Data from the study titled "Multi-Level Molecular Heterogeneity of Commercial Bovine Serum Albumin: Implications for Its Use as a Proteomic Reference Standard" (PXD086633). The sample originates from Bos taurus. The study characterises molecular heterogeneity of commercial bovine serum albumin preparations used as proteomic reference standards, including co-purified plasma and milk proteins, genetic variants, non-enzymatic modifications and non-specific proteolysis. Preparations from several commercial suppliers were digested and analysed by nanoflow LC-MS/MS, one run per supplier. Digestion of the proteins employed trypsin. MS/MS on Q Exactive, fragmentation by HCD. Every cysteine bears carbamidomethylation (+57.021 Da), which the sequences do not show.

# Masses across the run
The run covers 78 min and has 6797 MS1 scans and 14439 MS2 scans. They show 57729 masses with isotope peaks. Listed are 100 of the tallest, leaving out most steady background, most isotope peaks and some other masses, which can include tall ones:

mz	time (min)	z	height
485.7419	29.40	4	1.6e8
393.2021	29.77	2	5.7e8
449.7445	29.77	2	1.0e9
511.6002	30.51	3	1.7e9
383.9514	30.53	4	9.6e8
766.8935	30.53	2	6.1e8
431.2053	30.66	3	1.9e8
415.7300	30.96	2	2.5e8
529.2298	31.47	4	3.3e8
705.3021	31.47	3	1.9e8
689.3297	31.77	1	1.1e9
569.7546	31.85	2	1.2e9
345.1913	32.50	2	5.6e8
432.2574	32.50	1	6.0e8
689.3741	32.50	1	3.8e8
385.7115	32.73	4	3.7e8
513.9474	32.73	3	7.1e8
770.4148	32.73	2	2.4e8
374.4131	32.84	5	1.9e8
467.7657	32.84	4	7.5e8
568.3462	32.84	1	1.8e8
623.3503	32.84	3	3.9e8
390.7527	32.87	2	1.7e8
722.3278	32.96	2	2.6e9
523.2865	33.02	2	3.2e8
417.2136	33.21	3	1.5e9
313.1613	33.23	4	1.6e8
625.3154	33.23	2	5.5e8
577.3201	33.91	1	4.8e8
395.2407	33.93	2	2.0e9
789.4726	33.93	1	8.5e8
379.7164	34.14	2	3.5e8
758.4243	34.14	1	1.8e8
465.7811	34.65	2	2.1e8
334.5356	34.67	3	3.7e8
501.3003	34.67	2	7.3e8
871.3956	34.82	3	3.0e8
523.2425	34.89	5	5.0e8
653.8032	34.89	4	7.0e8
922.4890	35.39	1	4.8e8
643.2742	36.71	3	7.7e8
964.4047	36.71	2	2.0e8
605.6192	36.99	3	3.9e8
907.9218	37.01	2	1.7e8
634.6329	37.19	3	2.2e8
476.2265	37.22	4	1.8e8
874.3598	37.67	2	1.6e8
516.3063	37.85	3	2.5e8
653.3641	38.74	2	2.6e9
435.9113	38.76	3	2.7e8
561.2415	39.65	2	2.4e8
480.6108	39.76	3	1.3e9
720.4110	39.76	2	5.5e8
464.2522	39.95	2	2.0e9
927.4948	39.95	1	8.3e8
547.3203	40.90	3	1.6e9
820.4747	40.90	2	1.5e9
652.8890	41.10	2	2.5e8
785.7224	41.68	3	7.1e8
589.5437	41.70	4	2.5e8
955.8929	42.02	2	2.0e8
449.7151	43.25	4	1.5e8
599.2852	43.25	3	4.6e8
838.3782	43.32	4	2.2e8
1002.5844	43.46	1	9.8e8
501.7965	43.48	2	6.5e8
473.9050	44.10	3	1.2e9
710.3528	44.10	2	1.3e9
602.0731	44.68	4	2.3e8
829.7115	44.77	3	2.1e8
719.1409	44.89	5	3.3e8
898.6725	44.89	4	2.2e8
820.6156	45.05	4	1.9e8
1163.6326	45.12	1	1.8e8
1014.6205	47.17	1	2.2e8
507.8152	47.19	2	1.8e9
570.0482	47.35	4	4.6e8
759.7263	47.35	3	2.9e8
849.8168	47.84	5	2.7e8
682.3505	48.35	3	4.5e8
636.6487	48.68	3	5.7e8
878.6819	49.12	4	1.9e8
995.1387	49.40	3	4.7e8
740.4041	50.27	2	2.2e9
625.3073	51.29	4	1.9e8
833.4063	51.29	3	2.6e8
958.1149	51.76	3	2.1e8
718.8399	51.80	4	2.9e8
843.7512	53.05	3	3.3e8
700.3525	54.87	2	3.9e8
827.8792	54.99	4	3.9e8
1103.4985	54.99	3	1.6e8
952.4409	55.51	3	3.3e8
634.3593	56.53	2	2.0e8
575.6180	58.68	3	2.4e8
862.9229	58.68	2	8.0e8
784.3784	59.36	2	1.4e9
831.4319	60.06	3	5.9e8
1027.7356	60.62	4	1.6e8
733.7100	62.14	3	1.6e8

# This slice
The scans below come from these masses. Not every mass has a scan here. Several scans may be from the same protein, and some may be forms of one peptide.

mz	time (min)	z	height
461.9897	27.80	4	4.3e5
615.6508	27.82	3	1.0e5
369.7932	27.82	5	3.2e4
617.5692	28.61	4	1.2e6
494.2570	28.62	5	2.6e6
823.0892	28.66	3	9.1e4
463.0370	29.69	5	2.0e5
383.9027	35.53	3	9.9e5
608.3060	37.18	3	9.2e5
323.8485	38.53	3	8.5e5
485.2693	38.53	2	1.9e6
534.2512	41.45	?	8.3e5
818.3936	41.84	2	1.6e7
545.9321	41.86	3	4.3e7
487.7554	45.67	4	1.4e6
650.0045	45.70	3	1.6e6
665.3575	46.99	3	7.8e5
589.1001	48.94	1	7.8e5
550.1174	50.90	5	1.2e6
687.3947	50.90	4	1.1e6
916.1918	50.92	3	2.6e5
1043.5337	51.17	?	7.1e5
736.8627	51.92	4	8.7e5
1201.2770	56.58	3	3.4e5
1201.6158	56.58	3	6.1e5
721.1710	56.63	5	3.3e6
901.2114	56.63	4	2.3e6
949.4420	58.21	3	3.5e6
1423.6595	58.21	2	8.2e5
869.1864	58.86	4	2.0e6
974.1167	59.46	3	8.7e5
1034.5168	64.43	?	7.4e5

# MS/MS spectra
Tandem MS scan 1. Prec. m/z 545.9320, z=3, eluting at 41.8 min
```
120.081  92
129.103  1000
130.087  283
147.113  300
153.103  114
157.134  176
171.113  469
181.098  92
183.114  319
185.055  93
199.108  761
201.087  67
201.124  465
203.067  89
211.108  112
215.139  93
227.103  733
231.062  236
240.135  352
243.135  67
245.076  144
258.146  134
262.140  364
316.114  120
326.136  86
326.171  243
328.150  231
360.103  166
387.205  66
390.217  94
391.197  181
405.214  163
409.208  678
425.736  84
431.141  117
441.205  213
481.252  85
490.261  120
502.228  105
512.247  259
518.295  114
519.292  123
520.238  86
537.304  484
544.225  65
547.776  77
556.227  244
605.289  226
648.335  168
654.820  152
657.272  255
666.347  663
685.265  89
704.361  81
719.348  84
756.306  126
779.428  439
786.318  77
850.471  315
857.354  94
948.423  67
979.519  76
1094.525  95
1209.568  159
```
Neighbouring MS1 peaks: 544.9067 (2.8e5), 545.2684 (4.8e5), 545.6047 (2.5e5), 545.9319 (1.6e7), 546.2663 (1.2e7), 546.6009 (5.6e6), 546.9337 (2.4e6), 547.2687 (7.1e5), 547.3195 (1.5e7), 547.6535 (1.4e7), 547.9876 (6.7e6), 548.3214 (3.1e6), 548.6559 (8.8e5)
Assigned peaks: 147.113 = y1, 262.140 = y2, 409.208 = y3, 537.304 = y4, 666.347 = y5, 779.428 = y6, 390.217 = y6²⁺, 850.471 = y7, 425.736 = y7²⁺, 979.519 = y8, 490.261 = y8²⁺, 1094.525 = y9, 547.776 = y9²⁺, 1209.568 = y10, 605.289 = y10²⁺, 654.820 = y11²⁺, 719.348 = y12²⁺, 512.247 = y13³⁺, 199.108 = b2, 328.150 = b3, 657.272 = b6, 786.318 = b7, 857.354 = b8, 129.103 = y1-H2O, 130.087 = y1-NH3, 391.197 = y3-H2O, 519.292 = y4-H2O, 648.335 = y5-H2O, 481.252 = y8-H2O²⁺, 181.098 = b2-H2O, 171.113 = a2, 201.087 = int(EA), 203.067 = int(DD-CO), 215.139 = int(LE-CO), 227.103 = int(PE), 231.062 = int(DD), 240.135 = int(EK-H2O), 243.135 = int(LE), 245.076 = int(DE), 258.146 = int(EK), 316.114 = int(DEA), 326.171 = int(PEV), 360.103 = int(DDE), 387.205 = int(EKF-H2O), 405.214 = int(EKF), 431.141 = int(DDEA), 518.295 = int(LEKF), 520.238 = int(EKFD), 556.227 = int(PEVDD), 685.265 = int(PEVDDE), 120.081 = imm F
Suggested sequence: TPEVDDEALEKFDK (99%)

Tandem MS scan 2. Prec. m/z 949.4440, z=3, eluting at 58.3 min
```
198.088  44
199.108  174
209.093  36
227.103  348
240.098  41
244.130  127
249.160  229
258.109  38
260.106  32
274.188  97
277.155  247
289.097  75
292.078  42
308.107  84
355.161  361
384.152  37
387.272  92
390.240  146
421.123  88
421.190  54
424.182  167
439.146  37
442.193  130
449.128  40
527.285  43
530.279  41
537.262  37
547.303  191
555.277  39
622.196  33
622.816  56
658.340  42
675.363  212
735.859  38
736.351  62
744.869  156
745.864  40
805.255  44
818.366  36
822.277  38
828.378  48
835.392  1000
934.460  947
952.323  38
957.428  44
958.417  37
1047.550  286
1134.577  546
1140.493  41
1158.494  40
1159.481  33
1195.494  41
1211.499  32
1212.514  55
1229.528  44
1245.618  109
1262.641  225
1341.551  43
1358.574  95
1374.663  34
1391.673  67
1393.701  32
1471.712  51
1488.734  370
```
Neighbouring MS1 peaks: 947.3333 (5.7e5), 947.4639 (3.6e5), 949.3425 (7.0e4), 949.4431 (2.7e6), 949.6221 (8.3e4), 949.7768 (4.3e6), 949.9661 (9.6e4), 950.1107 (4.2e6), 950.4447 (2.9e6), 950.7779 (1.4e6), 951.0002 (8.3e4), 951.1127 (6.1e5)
Assigned peaks: 274.188 = y2, 387.272 = y3, 547.303 = y4, 675.363 = y5, 835.392 = y6, 934.460 = y7, 1047.550 = y8, 1134.577 = y9, 1262.641 = y10, 1391.673 = y11, 1488.734 = y12, 744.869 = y12²⁺, 277.155 = b2, 390.240 = b3, 828.378 = b6, 957.428 = b7, 1158.494 = b9, 1229.528 = b10, 1358.574 = b11, 530.279 = y4-NH3, 658.340 = y5-NH3, 818.366 = y6-NH3, 1245.618 = y10-NH3, 622.816 = y10-H2O²⁺, 1374.663 = y11-NH3, 1471.712 = y12-NH3, 735.859 = y12-H2O²⁺, 736.351 = y12-NH3²⁺, 1140.493 = b9-H2O, 1212.514 = b10-NH3, 1341.551 = b11-NH3, 249.160 = a2, 199.108 = int(EP-CO), 209.093 = int(EP-H2O), 227.103 = int(EP), 240.098 = int(EQ-H2O), 258.109 = int(EQ), 260.106 = int(VC), 289.097 = int(CQ), 292.078 = int(CM), 308.107 = int(FC), 355.161 = int(PEQ), 421.123 = int(CME), 421.190 = int(LFC), 439.146 = int(FCM), 442.193 = int(PEQS), 449.128 = int(CQC), 555.277 = int(PEQSL)
Suggested sequence: YLLFCMENSAEPEQSLVCQCLVR (99%)

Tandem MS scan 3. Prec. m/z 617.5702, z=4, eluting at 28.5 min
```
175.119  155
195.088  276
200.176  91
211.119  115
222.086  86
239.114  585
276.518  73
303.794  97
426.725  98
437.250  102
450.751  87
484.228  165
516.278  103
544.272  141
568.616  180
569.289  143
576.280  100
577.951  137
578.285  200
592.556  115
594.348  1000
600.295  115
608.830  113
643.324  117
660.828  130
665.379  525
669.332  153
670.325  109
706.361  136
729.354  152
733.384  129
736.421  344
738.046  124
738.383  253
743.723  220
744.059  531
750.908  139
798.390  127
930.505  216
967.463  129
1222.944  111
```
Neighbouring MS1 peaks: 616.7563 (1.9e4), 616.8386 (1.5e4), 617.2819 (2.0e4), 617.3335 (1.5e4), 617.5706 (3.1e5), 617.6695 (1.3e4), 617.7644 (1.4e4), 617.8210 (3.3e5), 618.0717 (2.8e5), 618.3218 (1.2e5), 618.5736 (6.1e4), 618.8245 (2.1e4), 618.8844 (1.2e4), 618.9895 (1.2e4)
Assigned peaks: 175.119 = y1, 594.348 = y5, 665.379 = y6, 736.421 = y7, 437.250 = y8²⁺, 930.505 = y9, 516.278 = y10²⁺, 750.908 = y15²⁺, 743.723 = y21³⁺, 239.114 = b2, 967.463 = b8, 484.228 = b8²⁺, 576.280 = b10²⁺, 669.332 = b12²⁺, 577.951 = b16³⁺, 733.384 = b6-H2O, 211.119 = a2, 195.088 = int(GH), 578.285 = b16³⁺ iso1, 744.059 = y21³⁺ iso1
Suggested sequence: THLDRQESPSVSVTGHAAPGHKR (99%)

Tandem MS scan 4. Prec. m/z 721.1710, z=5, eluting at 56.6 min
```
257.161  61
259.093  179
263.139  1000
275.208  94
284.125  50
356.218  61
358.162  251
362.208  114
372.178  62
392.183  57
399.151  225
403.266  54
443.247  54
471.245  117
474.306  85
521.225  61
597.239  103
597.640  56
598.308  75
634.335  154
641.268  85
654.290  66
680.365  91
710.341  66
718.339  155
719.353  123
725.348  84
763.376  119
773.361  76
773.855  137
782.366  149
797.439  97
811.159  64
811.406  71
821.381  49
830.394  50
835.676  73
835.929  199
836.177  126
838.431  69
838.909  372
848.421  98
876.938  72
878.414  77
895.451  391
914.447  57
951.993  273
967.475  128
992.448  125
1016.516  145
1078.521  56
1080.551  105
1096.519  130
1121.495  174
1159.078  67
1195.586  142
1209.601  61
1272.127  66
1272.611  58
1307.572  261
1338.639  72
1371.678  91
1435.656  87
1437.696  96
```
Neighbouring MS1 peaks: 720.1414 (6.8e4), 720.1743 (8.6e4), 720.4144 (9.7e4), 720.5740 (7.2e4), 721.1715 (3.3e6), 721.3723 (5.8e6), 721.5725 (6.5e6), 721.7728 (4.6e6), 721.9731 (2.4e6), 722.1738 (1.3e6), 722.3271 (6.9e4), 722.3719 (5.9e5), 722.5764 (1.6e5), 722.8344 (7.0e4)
Assigned peaks: 275.208 = y2, 403.266 = y3, 474.306 = y4, 634.335 = y5, 763.376 = y6, 878.414 = y7, 992.448 = y8, 1121.495 = y9, 1307.572 = y10, 654.290 = y10²⁺, 1435.656 = y11, 718.339 = y11²⁺, 782.366 = y12²⁺, 838.909 = y13²⁺, 895.451 = y14²⁺, 951.993 = y15²⁺, 1016.516 = y16²⁺, 1159.078 = y19²⁺, 1272.127 = y21²⁺, 848.421 = y21³⁺, 914.447 = y23³⁺, 263.139 = b2, 362.208 = b3, 773.361 = y12-H2O²⁺, 773.855 = y12-NH3²⁺, 830.394 = y13-NH3²⁺, 257.161 = int(QK), 259.093 = int(EE), 284.125 = int(PEG), 356.218 = int(LEI), 358.162 = int(VEE), 372.178 = int(EEL), 392.183 = int(YVE), 399.151 = int(PEGD), 471.245 = int(VEEL), 521.225 = int(YVEE)
Suggested sequence: VYVEELKPTPEGDLEILLQKWENDECAQKK (99%)

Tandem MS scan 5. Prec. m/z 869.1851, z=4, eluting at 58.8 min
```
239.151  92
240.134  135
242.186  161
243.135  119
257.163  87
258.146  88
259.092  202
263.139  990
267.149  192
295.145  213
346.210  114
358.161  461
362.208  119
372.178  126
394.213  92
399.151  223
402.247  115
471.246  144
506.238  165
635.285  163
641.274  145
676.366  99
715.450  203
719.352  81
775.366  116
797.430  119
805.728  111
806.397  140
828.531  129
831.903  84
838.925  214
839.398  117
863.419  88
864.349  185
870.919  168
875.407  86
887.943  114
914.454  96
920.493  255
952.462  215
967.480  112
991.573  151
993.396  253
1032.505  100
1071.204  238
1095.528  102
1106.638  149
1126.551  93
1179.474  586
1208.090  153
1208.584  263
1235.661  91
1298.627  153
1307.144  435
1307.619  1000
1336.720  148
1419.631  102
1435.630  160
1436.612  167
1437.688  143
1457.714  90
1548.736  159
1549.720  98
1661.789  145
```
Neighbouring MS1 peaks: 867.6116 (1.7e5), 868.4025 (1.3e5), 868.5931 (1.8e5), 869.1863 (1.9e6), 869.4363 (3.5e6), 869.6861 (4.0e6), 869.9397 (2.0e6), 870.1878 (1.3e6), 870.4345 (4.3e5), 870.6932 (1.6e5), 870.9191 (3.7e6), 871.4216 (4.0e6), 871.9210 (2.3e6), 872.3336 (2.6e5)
Compared with scan 4, this peptide measures about 128.11 Da lighter. Recurring here: scan 4's b2 and b3. Shifted by that mass, divided by the ion's charge: scan 4's y5 to 506.238 (y4 here), y8 to 864.349 (y7 here), y9 to 993.396 (y8 here), y10 to 1179.474 (y9 here), y15²⁺ to 887.943 (y14²⁺ here).
Assigned peaks: 346.210 = y3, 506.238 = y4, 635.285 = y5, 864.349 = y7, 993.396 = y8, 1179.474 = y9, 1435.630 = y11, 1548.736 = y12, 1661.789 = y13, 887.943 = y14²⁺, 952.462 = y15²⁺, 1208.090 = y20²⁺, 805.728 = y20³⁺, 839.398 = y21³⁺, 1307.144 = y22²⁺, 914.454 = y23³⁺, 1071.204 = y27³⁺, 263.139 = b2, 362.208 = b3, 1457.714 = b13, 257.163 = y2-H2O, 258.146 = y2-NH3, 1298.627 = y22-NH3²⁺, 471.246 = b8-NH3²⁺, 242.186 = int(LK), 243.135 = int(EL), 259.092 = int(EE), 358.161 = int(VEE), 372.178 = int(EEL), 399.151 = int(PEGD), 641.274 = int(PEGDLE), 1208.584 = y20²⁺ iso1
Suggested sequence: VYVEELKPTPEGDLEILLQKWENDECAQK (99%)

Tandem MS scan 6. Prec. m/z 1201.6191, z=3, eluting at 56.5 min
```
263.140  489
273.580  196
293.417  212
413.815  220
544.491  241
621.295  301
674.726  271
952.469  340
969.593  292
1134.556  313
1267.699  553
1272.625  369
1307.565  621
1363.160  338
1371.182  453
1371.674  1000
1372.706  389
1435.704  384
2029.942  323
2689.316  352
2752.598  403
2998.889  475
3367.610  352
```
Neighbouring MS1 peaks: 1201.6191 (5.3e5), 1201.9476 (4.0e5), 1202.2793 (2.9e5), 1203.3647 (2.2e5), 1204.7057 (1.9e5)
Assigned peaks: 1307.565 = y10, 952.469 = y15²⁺, 1272.625 = y21²⁺, 1371.674 = y23²⁺, 1435.704 = y24²⁺, 263.140 = b2, 1363.160 = y23-NH3²⁺
Suggested sequence: VYVEELKPTPEGDLEILLQ[+0.9840]KWENDECAQKK (45%); alternatively VYVEELKPTPEGDLEILLQKWENDECAQKK picked at isotope +1 (5%); alternatively none of these (50%)

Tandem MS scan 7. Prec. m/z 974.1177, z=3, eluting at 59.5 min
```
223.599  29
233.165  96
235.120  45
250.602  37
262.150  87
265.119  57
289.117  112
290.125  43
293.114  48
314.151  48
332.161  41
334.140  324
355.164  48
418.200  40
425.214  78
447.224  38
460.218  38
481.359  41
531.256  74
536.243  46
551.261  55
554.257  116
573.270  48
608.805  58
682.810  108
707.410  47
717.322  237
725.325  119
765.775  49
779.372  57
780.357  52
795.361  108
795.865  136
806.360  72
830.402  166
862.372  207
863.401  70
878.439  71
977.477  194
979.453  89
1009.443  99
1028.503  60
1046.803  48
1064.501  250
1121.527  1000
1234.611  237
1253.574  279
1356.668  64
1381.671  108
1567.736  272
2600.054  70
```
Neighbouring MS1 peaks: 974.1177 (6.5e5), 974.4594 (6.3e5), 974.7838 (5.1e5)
Assigned peaks: 725.325 = y6, 862.372 = y7, 1009.443 = y8, 1253.574 = y10, 979.453 = y16²⁺, 1064.501 = y18²⁺, 334.140 = b3, 682.810 = y11-NH3²⁺, 314.151 = int(FPS-H2O), 332.161 = int(FPS), 460.218 = int(PSFQ), 531.256 = int(PSFQA), 806.360 = int(PFFHYN)
Suggested sequence: EGFPSFQAVAYLNDQPFFHYNSEGR (90%)

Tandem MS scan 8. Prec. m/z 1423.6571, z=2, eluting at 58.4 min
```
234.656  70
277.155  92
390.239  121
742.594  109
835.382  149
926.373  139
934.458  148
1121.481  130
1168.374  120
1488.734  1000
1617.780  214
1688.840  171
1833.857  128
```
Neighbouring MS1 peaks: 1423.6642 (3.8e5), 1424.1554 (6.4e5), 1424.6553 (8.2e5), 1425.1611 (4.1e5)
Same neutral mass as scan 2, in a different charge state and at about the same time. The peaks in common include that scan's b2, b3, y6, y7 and y12.
Assigned peaks: 835.382 = y6, 934.458 = y7, 1488.734 = y12, 1617.780 = y13, 1688.840 = y14, 277.155 = b2, 390.239 = b3
Suggested sequence: YLLFCMENSAEPEQSLVCQCLVR (90%)

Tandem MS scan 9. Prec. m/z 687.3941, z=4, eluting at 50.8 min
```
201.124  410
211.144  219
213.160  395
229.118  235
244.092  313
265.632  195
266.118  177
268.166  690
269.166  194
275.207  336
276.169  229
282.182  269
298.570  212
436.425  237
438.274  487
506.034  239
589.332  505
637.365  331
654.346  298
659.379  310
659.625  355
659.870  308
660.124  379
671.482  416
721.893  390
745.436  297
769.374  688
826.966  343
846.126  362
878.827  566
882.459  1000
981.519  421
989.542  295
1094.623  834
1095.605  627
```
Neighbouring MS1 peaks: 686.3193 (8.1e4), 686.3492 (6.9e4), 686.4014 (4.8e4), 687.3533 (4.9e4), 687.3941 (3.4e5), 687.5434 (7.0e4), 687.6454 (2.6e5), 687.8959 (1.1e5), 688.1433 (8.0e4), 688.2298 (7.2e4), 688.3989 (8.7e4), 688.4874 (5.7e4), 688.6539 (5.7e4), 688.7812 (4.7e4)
Assigned peaks: 275.207 = y2, 438.274 = y3, 654.346 = y5, 769.374 = y6, 882.459 = y7, 981.519 = y8, 1094.623 = y9, 989.542 = y17²⁺, 846.126 = y22³⁺, 211.144 = b2, 282.182 = b3, 826.966 = b15²⁺, 201.124 = int(ID-CO), 213.160 = int(VL), 229.118 = int(ID), 244.092 = int(NE), 268.166 = int(PAV), 276.169 = int(FK)
Suggested sequence: IPAVFKIDALNENKVLVLDTDYKK (90%)

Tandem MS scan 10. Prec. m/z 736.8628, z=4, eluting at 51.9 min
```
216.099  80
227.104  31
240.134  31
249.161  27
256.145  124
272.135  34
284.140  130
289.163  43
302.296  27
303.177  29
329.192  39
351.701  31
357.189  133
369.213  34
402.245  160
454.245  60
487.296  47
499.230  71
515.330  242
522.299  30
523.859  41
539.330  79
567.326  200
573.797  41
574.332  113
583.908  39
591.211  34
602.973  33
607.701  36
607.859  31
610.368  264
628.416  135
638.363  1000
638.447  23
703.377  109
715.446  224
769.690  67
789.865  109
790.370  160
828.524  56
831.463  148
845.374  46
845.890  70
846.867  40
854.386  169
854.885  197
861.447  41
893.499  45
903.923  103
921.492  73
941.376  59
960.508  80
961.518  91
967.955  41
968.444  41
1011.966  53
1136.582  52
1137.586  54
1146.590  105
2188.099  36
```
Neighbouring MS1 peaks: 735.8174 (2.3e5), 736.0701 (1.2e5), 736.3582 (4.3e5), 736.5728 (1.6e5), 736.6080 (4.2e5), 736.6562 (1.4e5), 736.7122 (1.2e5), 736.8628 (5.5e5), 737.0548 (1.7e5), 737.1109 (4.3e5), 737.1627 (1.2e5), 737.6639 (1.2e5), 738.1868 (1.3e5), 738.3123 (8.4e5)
Assigned peaks: 303.177 = y2, 487.296 = y4, 574.332 = y5, 703.377 = y6, 831.463 = y7, 960.508 = y8, 1146.590 = y9, 573.797 = y9²⁺, 789.865 = y13²⁺, 854.386 = y14²⁺, 903.923 = y15²⁺, 967.955 = y16²⁺, 357.189 = b3, 454.245 = b4, 567.326 = b5, 638.363 = b6, 921.492 = b8, 1136.582 = b10, 790.370 = b20³⁺, 845.374 = y14-H2O²⁺, 329.192 = a3, 539.330 = a5, 610.368 = a6, 893.499 = a8, 216.099 = int(SQ), 227.104 = int(EP), 256.145 = int(PW-CO), 284.140 = int(PW), 499.230 = int(PWSQ), 854.885 = y14²⁺ iso1, 961.518 = y8 iso1, 1137.586 = b10 iso1
Suggested sequence: RAEPLAPWSQVEGMEDWEKESALQR picked at isotope +2 (95%)

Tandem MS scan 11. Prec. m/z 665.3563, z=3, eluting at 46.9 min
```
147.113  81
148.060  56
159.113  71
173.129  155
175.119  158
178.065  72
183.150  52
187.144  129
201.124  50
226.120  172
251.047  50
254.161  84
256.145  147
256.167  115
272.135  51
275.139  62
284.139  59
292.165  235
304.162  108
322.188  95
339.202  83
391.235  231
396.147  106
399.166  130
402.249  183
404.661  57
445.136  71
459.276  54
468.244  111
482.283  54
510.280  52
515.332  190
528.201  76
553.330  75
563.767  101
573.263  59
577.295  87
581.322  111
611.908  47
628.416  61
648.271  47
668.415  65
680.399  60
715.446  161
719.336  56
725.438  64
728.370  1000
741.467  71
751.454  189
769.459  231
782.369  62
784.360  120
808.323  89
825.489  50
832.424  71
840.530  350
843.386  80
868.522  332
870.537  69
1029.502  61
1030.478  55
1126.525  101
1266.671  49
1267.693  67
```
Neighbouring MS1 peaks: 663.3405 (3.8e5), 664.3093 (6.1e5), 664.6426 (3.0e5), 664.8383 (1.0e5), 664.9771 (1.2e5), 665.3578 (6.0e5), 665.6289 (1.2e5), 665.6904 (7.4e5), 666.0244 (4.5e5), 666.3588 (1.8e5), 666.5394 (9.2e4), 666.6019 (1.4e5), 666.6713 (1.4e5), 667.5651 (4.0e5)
Assigned peaks: 148.060 = y1, 728.370 = y6, 843.386 = y7, 1126.525 = y9, 563.767 = y9²⁺, 201.124 = b2, 668.415 = b6, 769.459 = b7, 868.522 = b8, 1266.671 = b11, 751.454 = b7-H2O, 173.129 = a2, 840.530 = a8, 399.166 = int(PWD), 510.280 = int(PRQQ)
Suggested sequence: SLTRPLTVPWDPRQQAE (90%)

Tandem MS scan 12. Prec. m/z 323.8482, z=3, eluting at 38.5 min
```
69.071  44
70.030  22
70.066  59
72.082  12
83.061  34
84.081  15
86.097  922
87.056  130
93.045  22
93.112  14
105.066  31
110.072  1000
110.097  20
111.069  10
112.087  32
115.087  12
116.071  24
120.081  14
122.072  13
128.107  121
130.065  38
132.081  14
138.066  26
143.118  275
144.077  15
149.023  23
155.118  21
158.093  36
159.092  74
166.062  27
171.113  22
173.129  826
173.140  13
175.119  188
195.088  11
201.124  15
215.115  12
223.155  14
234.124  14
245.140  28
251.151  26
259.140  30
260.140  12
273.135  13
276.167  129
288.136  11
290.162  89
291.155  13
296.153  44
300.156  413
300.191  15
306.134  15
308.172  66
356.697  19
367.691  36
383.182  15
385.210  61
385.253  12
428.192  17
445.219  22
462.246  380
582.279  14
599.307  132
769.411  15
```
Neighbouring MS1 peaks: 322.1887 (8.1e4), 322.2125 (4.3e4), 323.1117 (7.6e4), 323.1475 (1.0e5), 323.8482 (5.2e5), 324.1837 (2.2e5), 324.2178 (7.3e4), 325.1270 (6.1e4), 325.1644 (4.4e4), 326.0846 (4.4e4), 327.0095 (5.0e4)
Assigned peaks: 175.119 = y1, 276.167 = y2, 462.246 = y3, 599.307 = y4, 300.156 = y4²⁺, 356.697 = y5²⁺, 769.411 = y6, 385.210 = y6²⁺, 201.124 = b2, 158.093 = y1-NH3, 259.140 = y2-NH3, 445.219 = y3-NH3, 582.279 = y4-NH3, 173.129 = a2, 143.118 = int(IG-CO), 171.113 = int(IG), 223.155 = int(LH-CO), 251.151 = int(LH), 260.140 = int(WT-CO), 288.136 = int(WT), 308.172 = int(GLH), 86.097 = imm L/I, 110.072 = imm H, 112.087 = imm R-NH3, 159.092 = imm W
Suggested sequence: SIGLHWTR (99%)

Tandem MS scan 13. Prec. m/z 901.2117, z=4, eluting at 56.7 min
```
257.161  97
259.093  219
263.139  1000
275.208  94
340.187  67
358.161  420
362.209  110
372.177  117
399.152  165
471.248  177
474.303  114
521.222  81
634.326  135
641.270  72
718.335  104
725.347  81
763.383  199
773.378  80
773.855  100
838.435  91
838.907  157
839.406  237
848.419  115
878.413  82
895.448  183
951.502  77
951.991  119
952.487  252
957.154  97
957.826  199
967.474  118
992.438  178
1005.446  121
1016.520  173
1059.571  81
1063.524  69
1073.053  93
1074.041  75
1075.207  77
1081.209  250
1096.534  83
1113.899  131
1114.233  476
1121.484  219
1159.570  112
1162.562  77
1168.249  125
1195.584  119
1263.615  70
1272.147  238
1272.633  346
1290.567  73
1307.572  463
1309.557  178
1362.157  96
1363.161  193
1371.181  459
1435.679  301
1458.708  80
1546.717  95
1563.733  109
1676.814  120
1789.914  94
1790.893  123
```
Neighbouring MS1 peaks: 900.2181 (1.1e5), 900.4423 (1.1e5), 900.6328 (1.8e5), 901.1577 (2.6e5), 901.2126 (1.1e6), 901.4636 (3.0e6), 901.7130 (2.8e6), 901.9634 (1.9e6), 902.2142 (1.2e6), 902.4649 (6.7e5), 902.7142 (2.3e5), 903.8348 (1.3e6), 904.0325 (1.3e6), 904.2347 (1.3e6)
Same neutral mass as scan 4, at another charge and at about the same time. Shared peaks include that scan's y11, y11²⁺, y13²⁺, y14²⁺, y15²⁺, y16²⁺, y21²⁺ and y21³⁺.
Assigned peaks: 275.208 = y2, 474.303 = y4, 634.326 = y5, 763.383 = y6, 878.413 = y7, 992.438 = y8, 1121.484 = y9, 1307.572 = y10, 1435.679 = y11, 718.335 = y11²⁺, 1563.733 = y12, 1676.814 = y13, 838.907 = y13²⁺, 1789.914 = y14, 895.448 = y14²⁺, 951.991 = y15²⁺, 1016.520 = y16²⁺, 1073.053 = y17²⁺, 1272.147 = y21²⁺, 848.419 = y21³⁺, 1371.181 = y23²⁺, 957.154 = y24³⁺, 1113.899 = y28³⁺, 1168.249 = y29³⁺, 263.139 = b2, 362.209 = b3, 1059.571 = b9, 1546.717 = y12-NH3, 773.855 = y12-NH3²⁺, 1263.615 = y21-NH3²⁺, 1362.157 = y23-H2O²⁺, 471.248 = b8-NH3²⁺, 257.161 = int(QK), 259.093 = int(EE), 358.161 = int(VEE), 372.177 = int(EEL), 399.152 = int(PEGD), 521.222 = int(YVEE), 839.406 = y13²⁺ iso1, 952.487 = y15²⁺ iso1, 1114.233 = y28³⁺ iso1
Suggested sequence: VYVEELKPTPEGDLEILLQKWENDECAQKK (99%)

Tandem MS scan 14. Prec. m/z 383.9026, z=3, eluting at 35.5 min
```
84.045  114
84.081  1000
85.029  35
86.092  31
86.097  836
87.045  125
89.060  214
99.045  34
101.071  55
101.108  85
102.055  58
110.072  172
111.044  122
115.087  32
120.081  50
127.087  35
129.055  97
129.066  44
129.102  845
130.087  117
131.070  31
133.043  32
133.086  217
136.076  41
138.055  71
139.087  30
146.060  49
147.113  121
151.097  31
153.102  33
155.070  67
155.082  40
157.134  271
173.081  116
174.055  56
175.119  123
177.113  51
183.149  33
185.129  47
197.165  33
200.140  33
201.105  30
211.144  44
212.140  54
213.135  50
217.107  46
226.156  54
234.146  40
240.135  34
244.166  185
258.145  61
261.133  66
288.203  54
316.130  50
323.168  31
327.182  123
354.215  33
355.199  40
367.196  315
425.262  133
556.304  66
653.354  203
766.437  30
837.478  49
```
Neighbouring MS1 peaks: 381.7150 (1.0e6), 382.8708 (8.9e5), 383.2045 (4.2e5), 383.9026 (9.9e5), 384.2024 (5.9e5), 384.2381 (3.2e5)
Assigned peaks: 175.119 = y1, 288.203 = y2, 425.262 = y3, 213.135 = y3²⁺, 556.304 = y4, 653.354 = y5, 327.182 = y5²⁺, 766.437 = y6, 837.478 = y7, 185.129 = b2, 354.215 = b7-H2O²⁺, 157.134 = a2, 84.081 = imm K-NH3, 86.097 = imm L/I, 101.108 = imm K, 110.072 = imm H
Suggested sequence: ALKALPMHIR (99%)

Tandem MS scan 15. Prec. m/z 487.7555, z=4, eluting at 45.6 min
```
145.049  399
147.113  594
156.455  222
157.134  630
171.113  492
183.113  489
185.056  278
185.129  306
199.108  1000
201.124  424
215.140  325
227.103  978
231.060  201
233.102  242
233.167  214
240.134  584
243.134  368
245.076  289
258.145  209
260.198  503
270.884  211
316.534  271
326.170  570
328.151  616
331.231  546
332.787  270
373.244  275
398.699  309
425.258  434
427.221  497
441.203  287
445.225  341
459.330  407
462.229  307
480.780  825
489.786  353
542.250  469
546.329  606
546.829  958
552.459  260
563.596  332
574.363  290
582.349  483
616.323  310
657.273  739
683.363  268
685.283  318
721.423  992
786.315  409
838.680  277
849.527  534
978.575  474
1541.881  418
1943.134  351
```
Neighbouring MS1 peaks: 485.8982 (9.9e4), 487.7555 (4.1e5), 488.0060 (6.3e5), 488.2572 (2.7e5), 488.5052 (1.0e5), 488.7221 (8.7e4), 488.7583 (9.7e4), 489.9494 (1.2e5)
Compared with scan 1, this peptide measures about 312.22 Da heavier. Shared peaks include that scan's b2, b3, b6, b7 and y1. Moved by the same mass, divided by the ion's charge: that scan's y2 to 574.363 (y5 here), y3 to 721.423 (y6 here), y4 to 849.527 (y7 here), y5 to 978.575 (y8 here), y6²⁺ to 546.329 (y9²⁺ here).
Assigned peaks: 147.113 = y1, 260.198 = y2, 331.231 = y3, 459.330 = y4, 574.363 = y5, 721.423 = y6, 849.527 = y7, 425.258 = y7²⁺, 978.575 = y8, 489.786 = y8²⁺, 546.329 = y9²⁺, 616.323 = y16³⁺, 199.108 = b2, 328.151 = b3, 427.221 = b4, 542.250 = b5, 657.273 = b6, 786.315 = b7, 563.596 = b15³⁺, 480.780 = y8-H2O²⁺, 171.113 = a2, 157.134 = int(AL-CO), 185.129 = int(AL), 215.140 = int(LE-CO), 227.103 = int(PE), 231.060 = int(DD), 240.134 = int(EK-H2O), 243.134 = int(LE), 245.076 = int(DE), 258.145 = int(EK), 326.170 = int(PEV)
Suggested sequence: TPEVDDEALEKFDKALK (99%)

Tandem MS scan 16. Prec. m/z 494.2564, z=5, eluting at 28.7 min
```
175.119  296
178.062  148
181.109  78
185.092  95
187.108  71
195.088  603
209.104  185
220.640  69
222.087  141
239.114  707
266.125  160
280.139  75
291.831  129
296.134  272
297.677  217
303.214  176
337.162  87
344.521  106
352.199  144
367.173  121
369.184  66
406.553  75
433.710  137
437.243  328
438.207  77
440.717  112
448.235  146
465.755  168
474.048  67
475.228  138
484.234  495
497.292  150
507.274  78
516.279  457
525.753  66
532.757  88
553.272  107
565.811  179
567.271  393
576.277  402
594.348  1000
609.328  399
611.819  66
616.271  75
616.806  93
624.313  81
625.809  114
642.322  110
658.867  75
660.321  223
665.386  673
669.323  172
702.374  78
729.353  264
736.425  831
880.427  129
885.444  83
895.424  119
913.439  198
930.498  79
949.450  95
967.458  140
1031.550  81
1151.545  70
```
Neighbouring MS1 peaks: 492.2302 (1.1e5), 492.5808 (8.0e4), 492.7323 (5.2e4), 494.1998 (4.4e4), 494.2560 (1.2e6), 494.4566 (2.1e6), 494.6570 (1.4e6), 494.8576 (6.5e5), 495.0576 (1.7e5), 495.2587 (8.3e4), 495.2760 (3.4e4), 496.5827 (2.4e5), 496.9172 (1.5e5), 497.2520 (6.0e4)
Same neutral mass as scan 3, in a different charge state and at about the same time. Shared peaks include that scan's b12²⁺, y1, y5, y6, y7, y8²⁺, y9 and y10²⁺.
Assigned peaks: 175.119 = y1, 303.214 = y2, 220.640 = y3²⁺, 497.292 = y4, 594.348 = y5, 297.677 = y5²⁺, 665.386 = y6, 736.425 = y7, 437.243 = y8²⁺, 291.831 = y8³⁺, 930.498 = y9, 465.755 = y9²⁺, 1031.550 = y10, 516.279 = y10²⁺, 344.521 = y10³⁺, 565.811 = y11²⁺, 609.328 = y12²⁺, 406.553 = y12³⁺, 658.867 = y13²⁺, 702.374 = y14²⁺, 474.048 = y22⁵⁺, 239.114 = b2, 352.199 = b3, 880.427 = b7, 440.717 = b7²⁺, 967.458 = b8, 484.234 = b8²⁺, 532.757 = b9²⁺, 1151.545 = b10, 576.277 = b10²⁺, 625.809 = b11²⁺, 669.323 = b12²⁺, 507.274 = y10-H2O²⁺, 949.450 = b8-H2O, 475.228 = b8-H2O²⁺, 567.271 = b10-H2O²⁺, 616.806 = b11-H2O²⁺, 660.321 = b12-H2O²⁺, 181.109 = int(HA-CO), 185.092 = int(SP), 187.108 = int(SV), 195.088 = int(GH), 209.104 = int(HA), 266.125 = int(GHA), 280.139 = int(HAA), 296.134 = int(TGH), 337.162 = int(GHAA), 367.173 = int(TGHA)
Suggested sequence: THLDRQESPSVSVTGHAAPGHKR (99%)

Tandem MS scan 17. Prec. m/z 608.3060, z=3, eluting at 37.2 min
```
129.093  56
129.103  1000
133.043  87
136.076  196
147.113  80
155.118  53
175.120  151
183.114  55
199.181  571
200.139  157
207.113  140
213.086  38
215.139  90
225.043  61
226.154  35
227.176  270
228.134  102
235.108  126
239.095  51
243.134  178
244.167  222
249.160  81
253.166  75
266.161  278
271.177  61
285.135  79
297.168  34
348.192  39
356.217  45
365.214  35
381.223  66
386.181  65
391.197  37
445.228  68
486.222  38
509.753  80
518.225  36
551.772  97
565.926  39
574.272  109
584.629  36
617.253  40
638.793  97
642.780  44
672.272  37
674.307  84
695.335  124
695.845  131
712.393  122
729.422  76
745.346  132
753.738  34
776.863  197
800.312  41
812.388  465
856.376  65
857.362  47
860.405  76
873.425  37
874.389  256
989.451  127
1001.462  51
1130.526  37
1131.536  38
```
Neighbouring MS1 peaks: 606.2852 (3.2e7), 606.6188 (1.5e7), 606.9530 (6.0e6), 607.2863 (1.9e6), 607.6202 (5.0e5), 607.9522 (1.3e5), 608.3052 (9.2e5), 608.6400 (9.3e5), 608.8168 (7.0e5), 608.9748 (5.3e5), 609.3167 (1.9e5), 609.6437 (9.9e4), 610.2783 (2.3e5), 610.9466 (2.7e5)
Assigned peaks: 175.120 = y1, 729.422 = y6, 365.214 = y6²⁺, 445.228 = y7²⁺, 509.753 = y8²⁺, 574.272 = y9²⁺, 638.793 = y10²⁺, 695.335 = y11²⁺, 776.863 = y12²⁺, 812.388 = y13²⁺, 584.629 = y14³⁺, 200.139 = b2, 271.177 = b3, 712.393 = y6-NH3, 1001.462 = y8-NH3, 183.114 = b2-NH3, 253.166 = b3-H2O, 348.192 = int(AYL), 133.043 = imm C(cam), 136.076 = imm Y
Suggested sequence: AKAYLEEECPGMLRR (99%)

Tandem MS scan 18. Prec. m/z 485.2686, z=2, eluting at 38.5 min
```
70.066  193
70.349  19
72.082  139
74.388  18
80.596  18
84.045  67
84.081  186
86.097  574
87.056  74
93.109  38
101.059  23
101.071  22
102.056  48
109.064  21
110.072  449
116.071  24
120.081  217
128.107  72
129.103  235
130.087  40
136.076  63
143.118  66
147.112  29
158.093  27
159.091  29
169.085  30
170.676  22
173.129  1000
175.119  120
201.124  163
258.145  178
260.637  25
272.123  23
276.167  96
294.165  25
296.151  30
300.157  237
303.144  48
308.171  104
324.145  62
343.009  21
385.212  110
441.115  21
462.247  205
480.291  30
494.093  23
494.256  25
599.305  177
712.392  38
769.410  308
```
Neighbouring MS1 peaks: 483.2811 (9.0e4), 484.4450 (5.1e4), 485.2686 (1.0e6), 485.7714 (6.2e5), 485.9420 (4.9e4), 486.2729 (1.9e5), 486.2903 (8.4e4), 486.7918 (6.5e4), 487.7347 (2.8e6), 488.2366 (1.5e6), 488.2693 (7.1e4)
The same neutral mass as scan 12, in a different charge state and at about the same time. Shared peaks include scan 12's b2, y1, y2, y3, y4, y4²⁺, y6 and y6²⁺.
Assigned peaks: 175.119 = y1, 276.167 = y2, 462.247 = y3, 599.305 = y4, 300.157 = y4²⁺, 712.392 = y5, 769.410 = y6, 385.212 = y6²⁺, 201.124 = b2, 258.145 = b3, 158.093 = y1-NH3, 173.129 = a2, 296.151 = int(HW-CO), 308.171 = int(GLH), 324.145 = int(HW), 86.097 = imm L/I, 110.072 = imm H, 159.091 = imm W
Suggested sequence: SIGLHWTR (99%)

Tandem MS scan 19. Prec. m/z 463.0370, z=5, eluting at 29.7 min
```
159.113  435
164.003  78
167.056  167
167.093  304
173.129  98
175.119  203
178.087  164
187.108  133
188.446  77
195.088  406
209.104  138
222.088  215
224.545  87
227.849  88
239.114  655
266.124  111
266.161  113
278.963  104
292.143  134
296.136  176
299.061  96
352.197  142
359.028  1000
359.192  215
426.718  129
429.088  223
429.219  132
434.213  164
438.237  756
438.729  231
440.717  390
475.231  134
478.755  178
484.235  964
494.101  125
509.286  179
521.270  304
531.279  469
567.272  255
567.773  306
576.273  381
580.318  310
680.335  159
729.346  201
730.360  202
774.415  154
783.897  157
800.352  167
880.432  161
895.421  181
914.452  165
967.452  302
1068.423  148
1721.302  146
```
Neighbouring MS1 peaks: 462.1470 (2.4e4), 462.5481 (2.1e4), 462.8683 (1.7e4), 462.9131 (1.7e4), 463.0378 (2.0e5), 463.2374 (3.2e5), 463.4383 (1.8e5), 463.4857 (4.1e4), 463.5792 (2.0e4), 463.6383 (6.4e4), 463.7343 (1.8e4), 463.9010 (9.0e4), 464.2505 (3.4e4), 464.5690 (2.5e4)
Relative to scan 16, the neutral mass is about 156.10 Da lighter. Shared peaks include that scan's b2, b3, b7, b7²⁺, b8, b8²⁺ and b10²⁺. Shifted by that mass, divided by the ion's charge: that scan's y6 to 509.286 (y5 here), y7 to 580.318 (y6 here), y8²⁺ to 359.192 (y7²⁺ here), y9 to 774.415 (y8 here), y12²⁺ to 531.279 (y11²⁺ here).
Assigned peaks: 438.237 = y4, 509.286 = y5, 580.318 = y6, 359.192 = y7²⁺, 774.415 = y8, 531.279 = y11²⁺, 239.114 = b2, 352.197 = b3, 880.432 = b7, 440.717 = b7²⁺, 967.452 = b8, 484.235 = b8²⁺, 576.273 = b10²⁺, 266.161 = y2-H2O, 429.219 = y9-H2O²⁺, 478.755 = y10-H2O²⁺, 914.452 = y18-NH3²⁺, 475.231 = b8-H2O²⁺, 567.272 = b10-H2O²⁺, 567.773 = b10-NH3²⁺, 159.113 = int(SV-CO), 167.093 = int(GH-CO), 187.108 = int(SV), 195.088 = int(GH), 209.104 = int(HA), 266.124 = int(GHA), 292.143 = int(PGH), 296.136 = int(TGH)
Suggested sequence: THLDRQESPSVSVTGHAAPGHK (99%)

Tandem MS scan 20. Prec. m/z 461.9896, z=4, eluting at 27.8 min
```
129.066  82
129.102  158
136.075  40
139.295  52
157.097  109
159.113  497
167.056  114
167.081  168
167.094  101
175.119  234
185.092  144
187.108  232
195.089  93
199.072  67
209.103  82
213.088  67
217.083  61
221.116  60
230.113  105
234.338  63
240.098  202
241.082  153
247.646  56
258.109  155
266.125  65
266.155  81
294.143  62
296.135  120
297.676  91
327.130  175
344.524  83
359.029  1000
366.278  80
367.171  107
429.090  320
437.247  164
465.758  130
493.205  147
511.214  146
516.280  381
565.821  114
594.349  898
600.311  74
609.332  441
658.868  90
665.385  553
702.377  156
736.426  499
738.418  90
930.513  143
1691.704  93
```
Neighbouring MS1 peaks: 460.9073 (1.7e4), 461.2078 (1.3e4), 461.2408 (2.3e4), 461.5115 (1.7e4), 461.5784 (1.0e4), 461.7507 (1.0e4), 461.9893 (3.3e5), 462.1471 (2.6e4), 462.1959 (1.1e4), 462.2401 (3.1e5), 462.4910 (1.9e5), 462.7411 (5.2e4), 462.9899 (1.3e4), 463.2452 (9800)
Relative to scan 16, the neutral mass is about 622.32 Da lighter. Shared peaks include scan 16's y9, y9²⁺, y10²⁺, y10³⁺, y11²⁺, y12²⁺, y13²⁺ and y14²⁺. Shifted by that mass: scan 16's b7 to 258.109 (b2 here).
Assigned peaks: 175.119 = y1, 594.349 = y5, 297.676 = y5²⁺, 665.385 = y6, 736.426 = y7, 437.247 = y8²⁺, 930.513 = y9, 465.758 = y9²⁺, 516.280 = y10²⁺, 344.524 = y10³⁺, 565.821 = y11²⁺, 609.332 = y12²⁺, 658.868 = y13²⁺, 702.377 = y14²⁺, 258.109 = b2, 240.098 = b2-H2O, 241.082 = b2-NH3, 327.130 = b3-H2O, 511.214 = b5-H2O, 230.113 = a2, 157.097 = int(SP-CO), 159.113 = int(SV-CO), 167.081 = int(SP-H2O), 167.094 = int(GH-CO), 185.092 = int(SP), 187.108 = int(SV), 195.089 = int(GH), 199.072 = int(ES-H2O), 209.103 = int(HA), 217.083 = int(ES), 266.125 = int(GHA), 296.135 = int(TGH)
Suggested sequence: QESPSVSVTGHAAPGHKR (99%)

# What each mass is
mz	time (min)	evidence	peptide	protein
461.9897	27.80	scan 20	QESPSVSVTGHAAPGHKR	AZGP1
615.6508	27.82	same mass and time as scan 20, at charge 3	QESPSVSVTGHAAPGHKR	AZGP1
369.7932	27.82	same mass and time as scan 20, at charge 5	QESPSVSVTGHAAPGHKR	AZGP1
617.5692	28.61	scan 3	THLDRQESPSVSVTGHAAPGHKR	AZGP1
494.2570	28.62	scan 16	THLDRQESPSVSVTGHAAPGHKR	AZGP1
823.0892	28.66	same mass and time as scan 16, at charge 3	THLDRQESPSVSVTGHAAPGHKR	AZGP1
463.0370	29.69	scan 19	THLDRQESPSVSVTGHAAPGHK	AZGP1
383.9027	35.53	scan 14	ALKALPMHIR	LGB
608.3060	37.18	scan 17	AKAYLEEECPGMLRR	AZGP1
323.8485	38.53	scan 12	SIGLHWTR	AZGP1
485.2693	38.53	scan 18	SIGLHWTR	AZGP1
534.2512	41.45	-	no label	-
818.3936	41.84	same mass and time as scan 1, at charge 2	TPEVDDEALEKFDK	LGB
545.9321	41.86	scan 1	TPEVDDEALEKFDK	LGB
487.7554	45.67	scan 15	TPEVDDEALEKFDKALK	LGB
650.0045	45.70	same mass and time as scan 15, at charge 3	TPEVDDEALEKFDKALK	LGB
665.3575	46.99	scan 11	SLTRPLTVPWDPRQQAE	AZGP1
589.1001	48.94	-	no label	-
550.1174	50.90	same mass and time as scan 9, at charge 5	IPAVFKIDALNENKVLVLDTDYKK	LGB
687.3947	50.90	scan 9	IPAVFKIDALNENKVLVLDTDYKK	LGB
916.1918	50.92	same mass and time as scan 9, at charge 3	IPAVFKIDALNENKVLVLDTDYKK	LGB
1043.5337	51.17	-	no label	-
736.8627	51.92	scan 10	RAEPLAPWSQVEGMEDWEKESALQR picked at isotope +2	AZGP1
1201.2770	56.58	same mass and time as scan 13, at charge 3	VYVEELKPTPEGDLEILLQKWENDECAQKK	a variant or close relative of LGB
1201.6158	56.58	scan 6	VYVEELKPTPEGDLEILLQ[+0.9840]KWENDECAQKK (only a guess)	a variant or close relative of LGB, if the peptide is right
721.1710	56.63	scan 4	VYVEELKPTPEGDLEILLQKWENDECAQKK	a variant or close relative of LGB
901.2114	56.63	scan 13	VYVEELKPTPEGDLEILLQKWENDECAQKK	a variant or close relative of LGB
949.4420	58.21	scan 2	YLLFCMENSAEPEQSLVCQCLVR	a variant or close relative of LGB
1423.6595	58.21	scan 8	YLLFCMENSAEPEQSLVCQCLVR	a variant or close relative of LGB
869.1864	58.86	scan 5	VYVEELKPTPEGDLEILLQKWENDECAQK	a variant or close relative of LGB
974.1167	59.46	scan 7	EGFPSFQAVAYLNDQPFFHYNSEGR	AZGP1
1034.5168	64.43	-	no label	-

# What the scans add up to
- Scans 1, 2, 4, 5, 8, 9, 13, 14 and 15: 7 peptides of Beta-lactoglobulin (LGB, P02754) or of its close relatives. Scan 6 may belong here too.
- Scans 3, 7, 10, 11, 12, 16, 17, 18, 19 and 20: 8 peptides of Zinc-alpha-2-glycoprotein (AZGP1, Q3ZCH5). These scans cover residues 39-88, 175-189, 196-218, 231-238 and 283-299 of its 299 residues.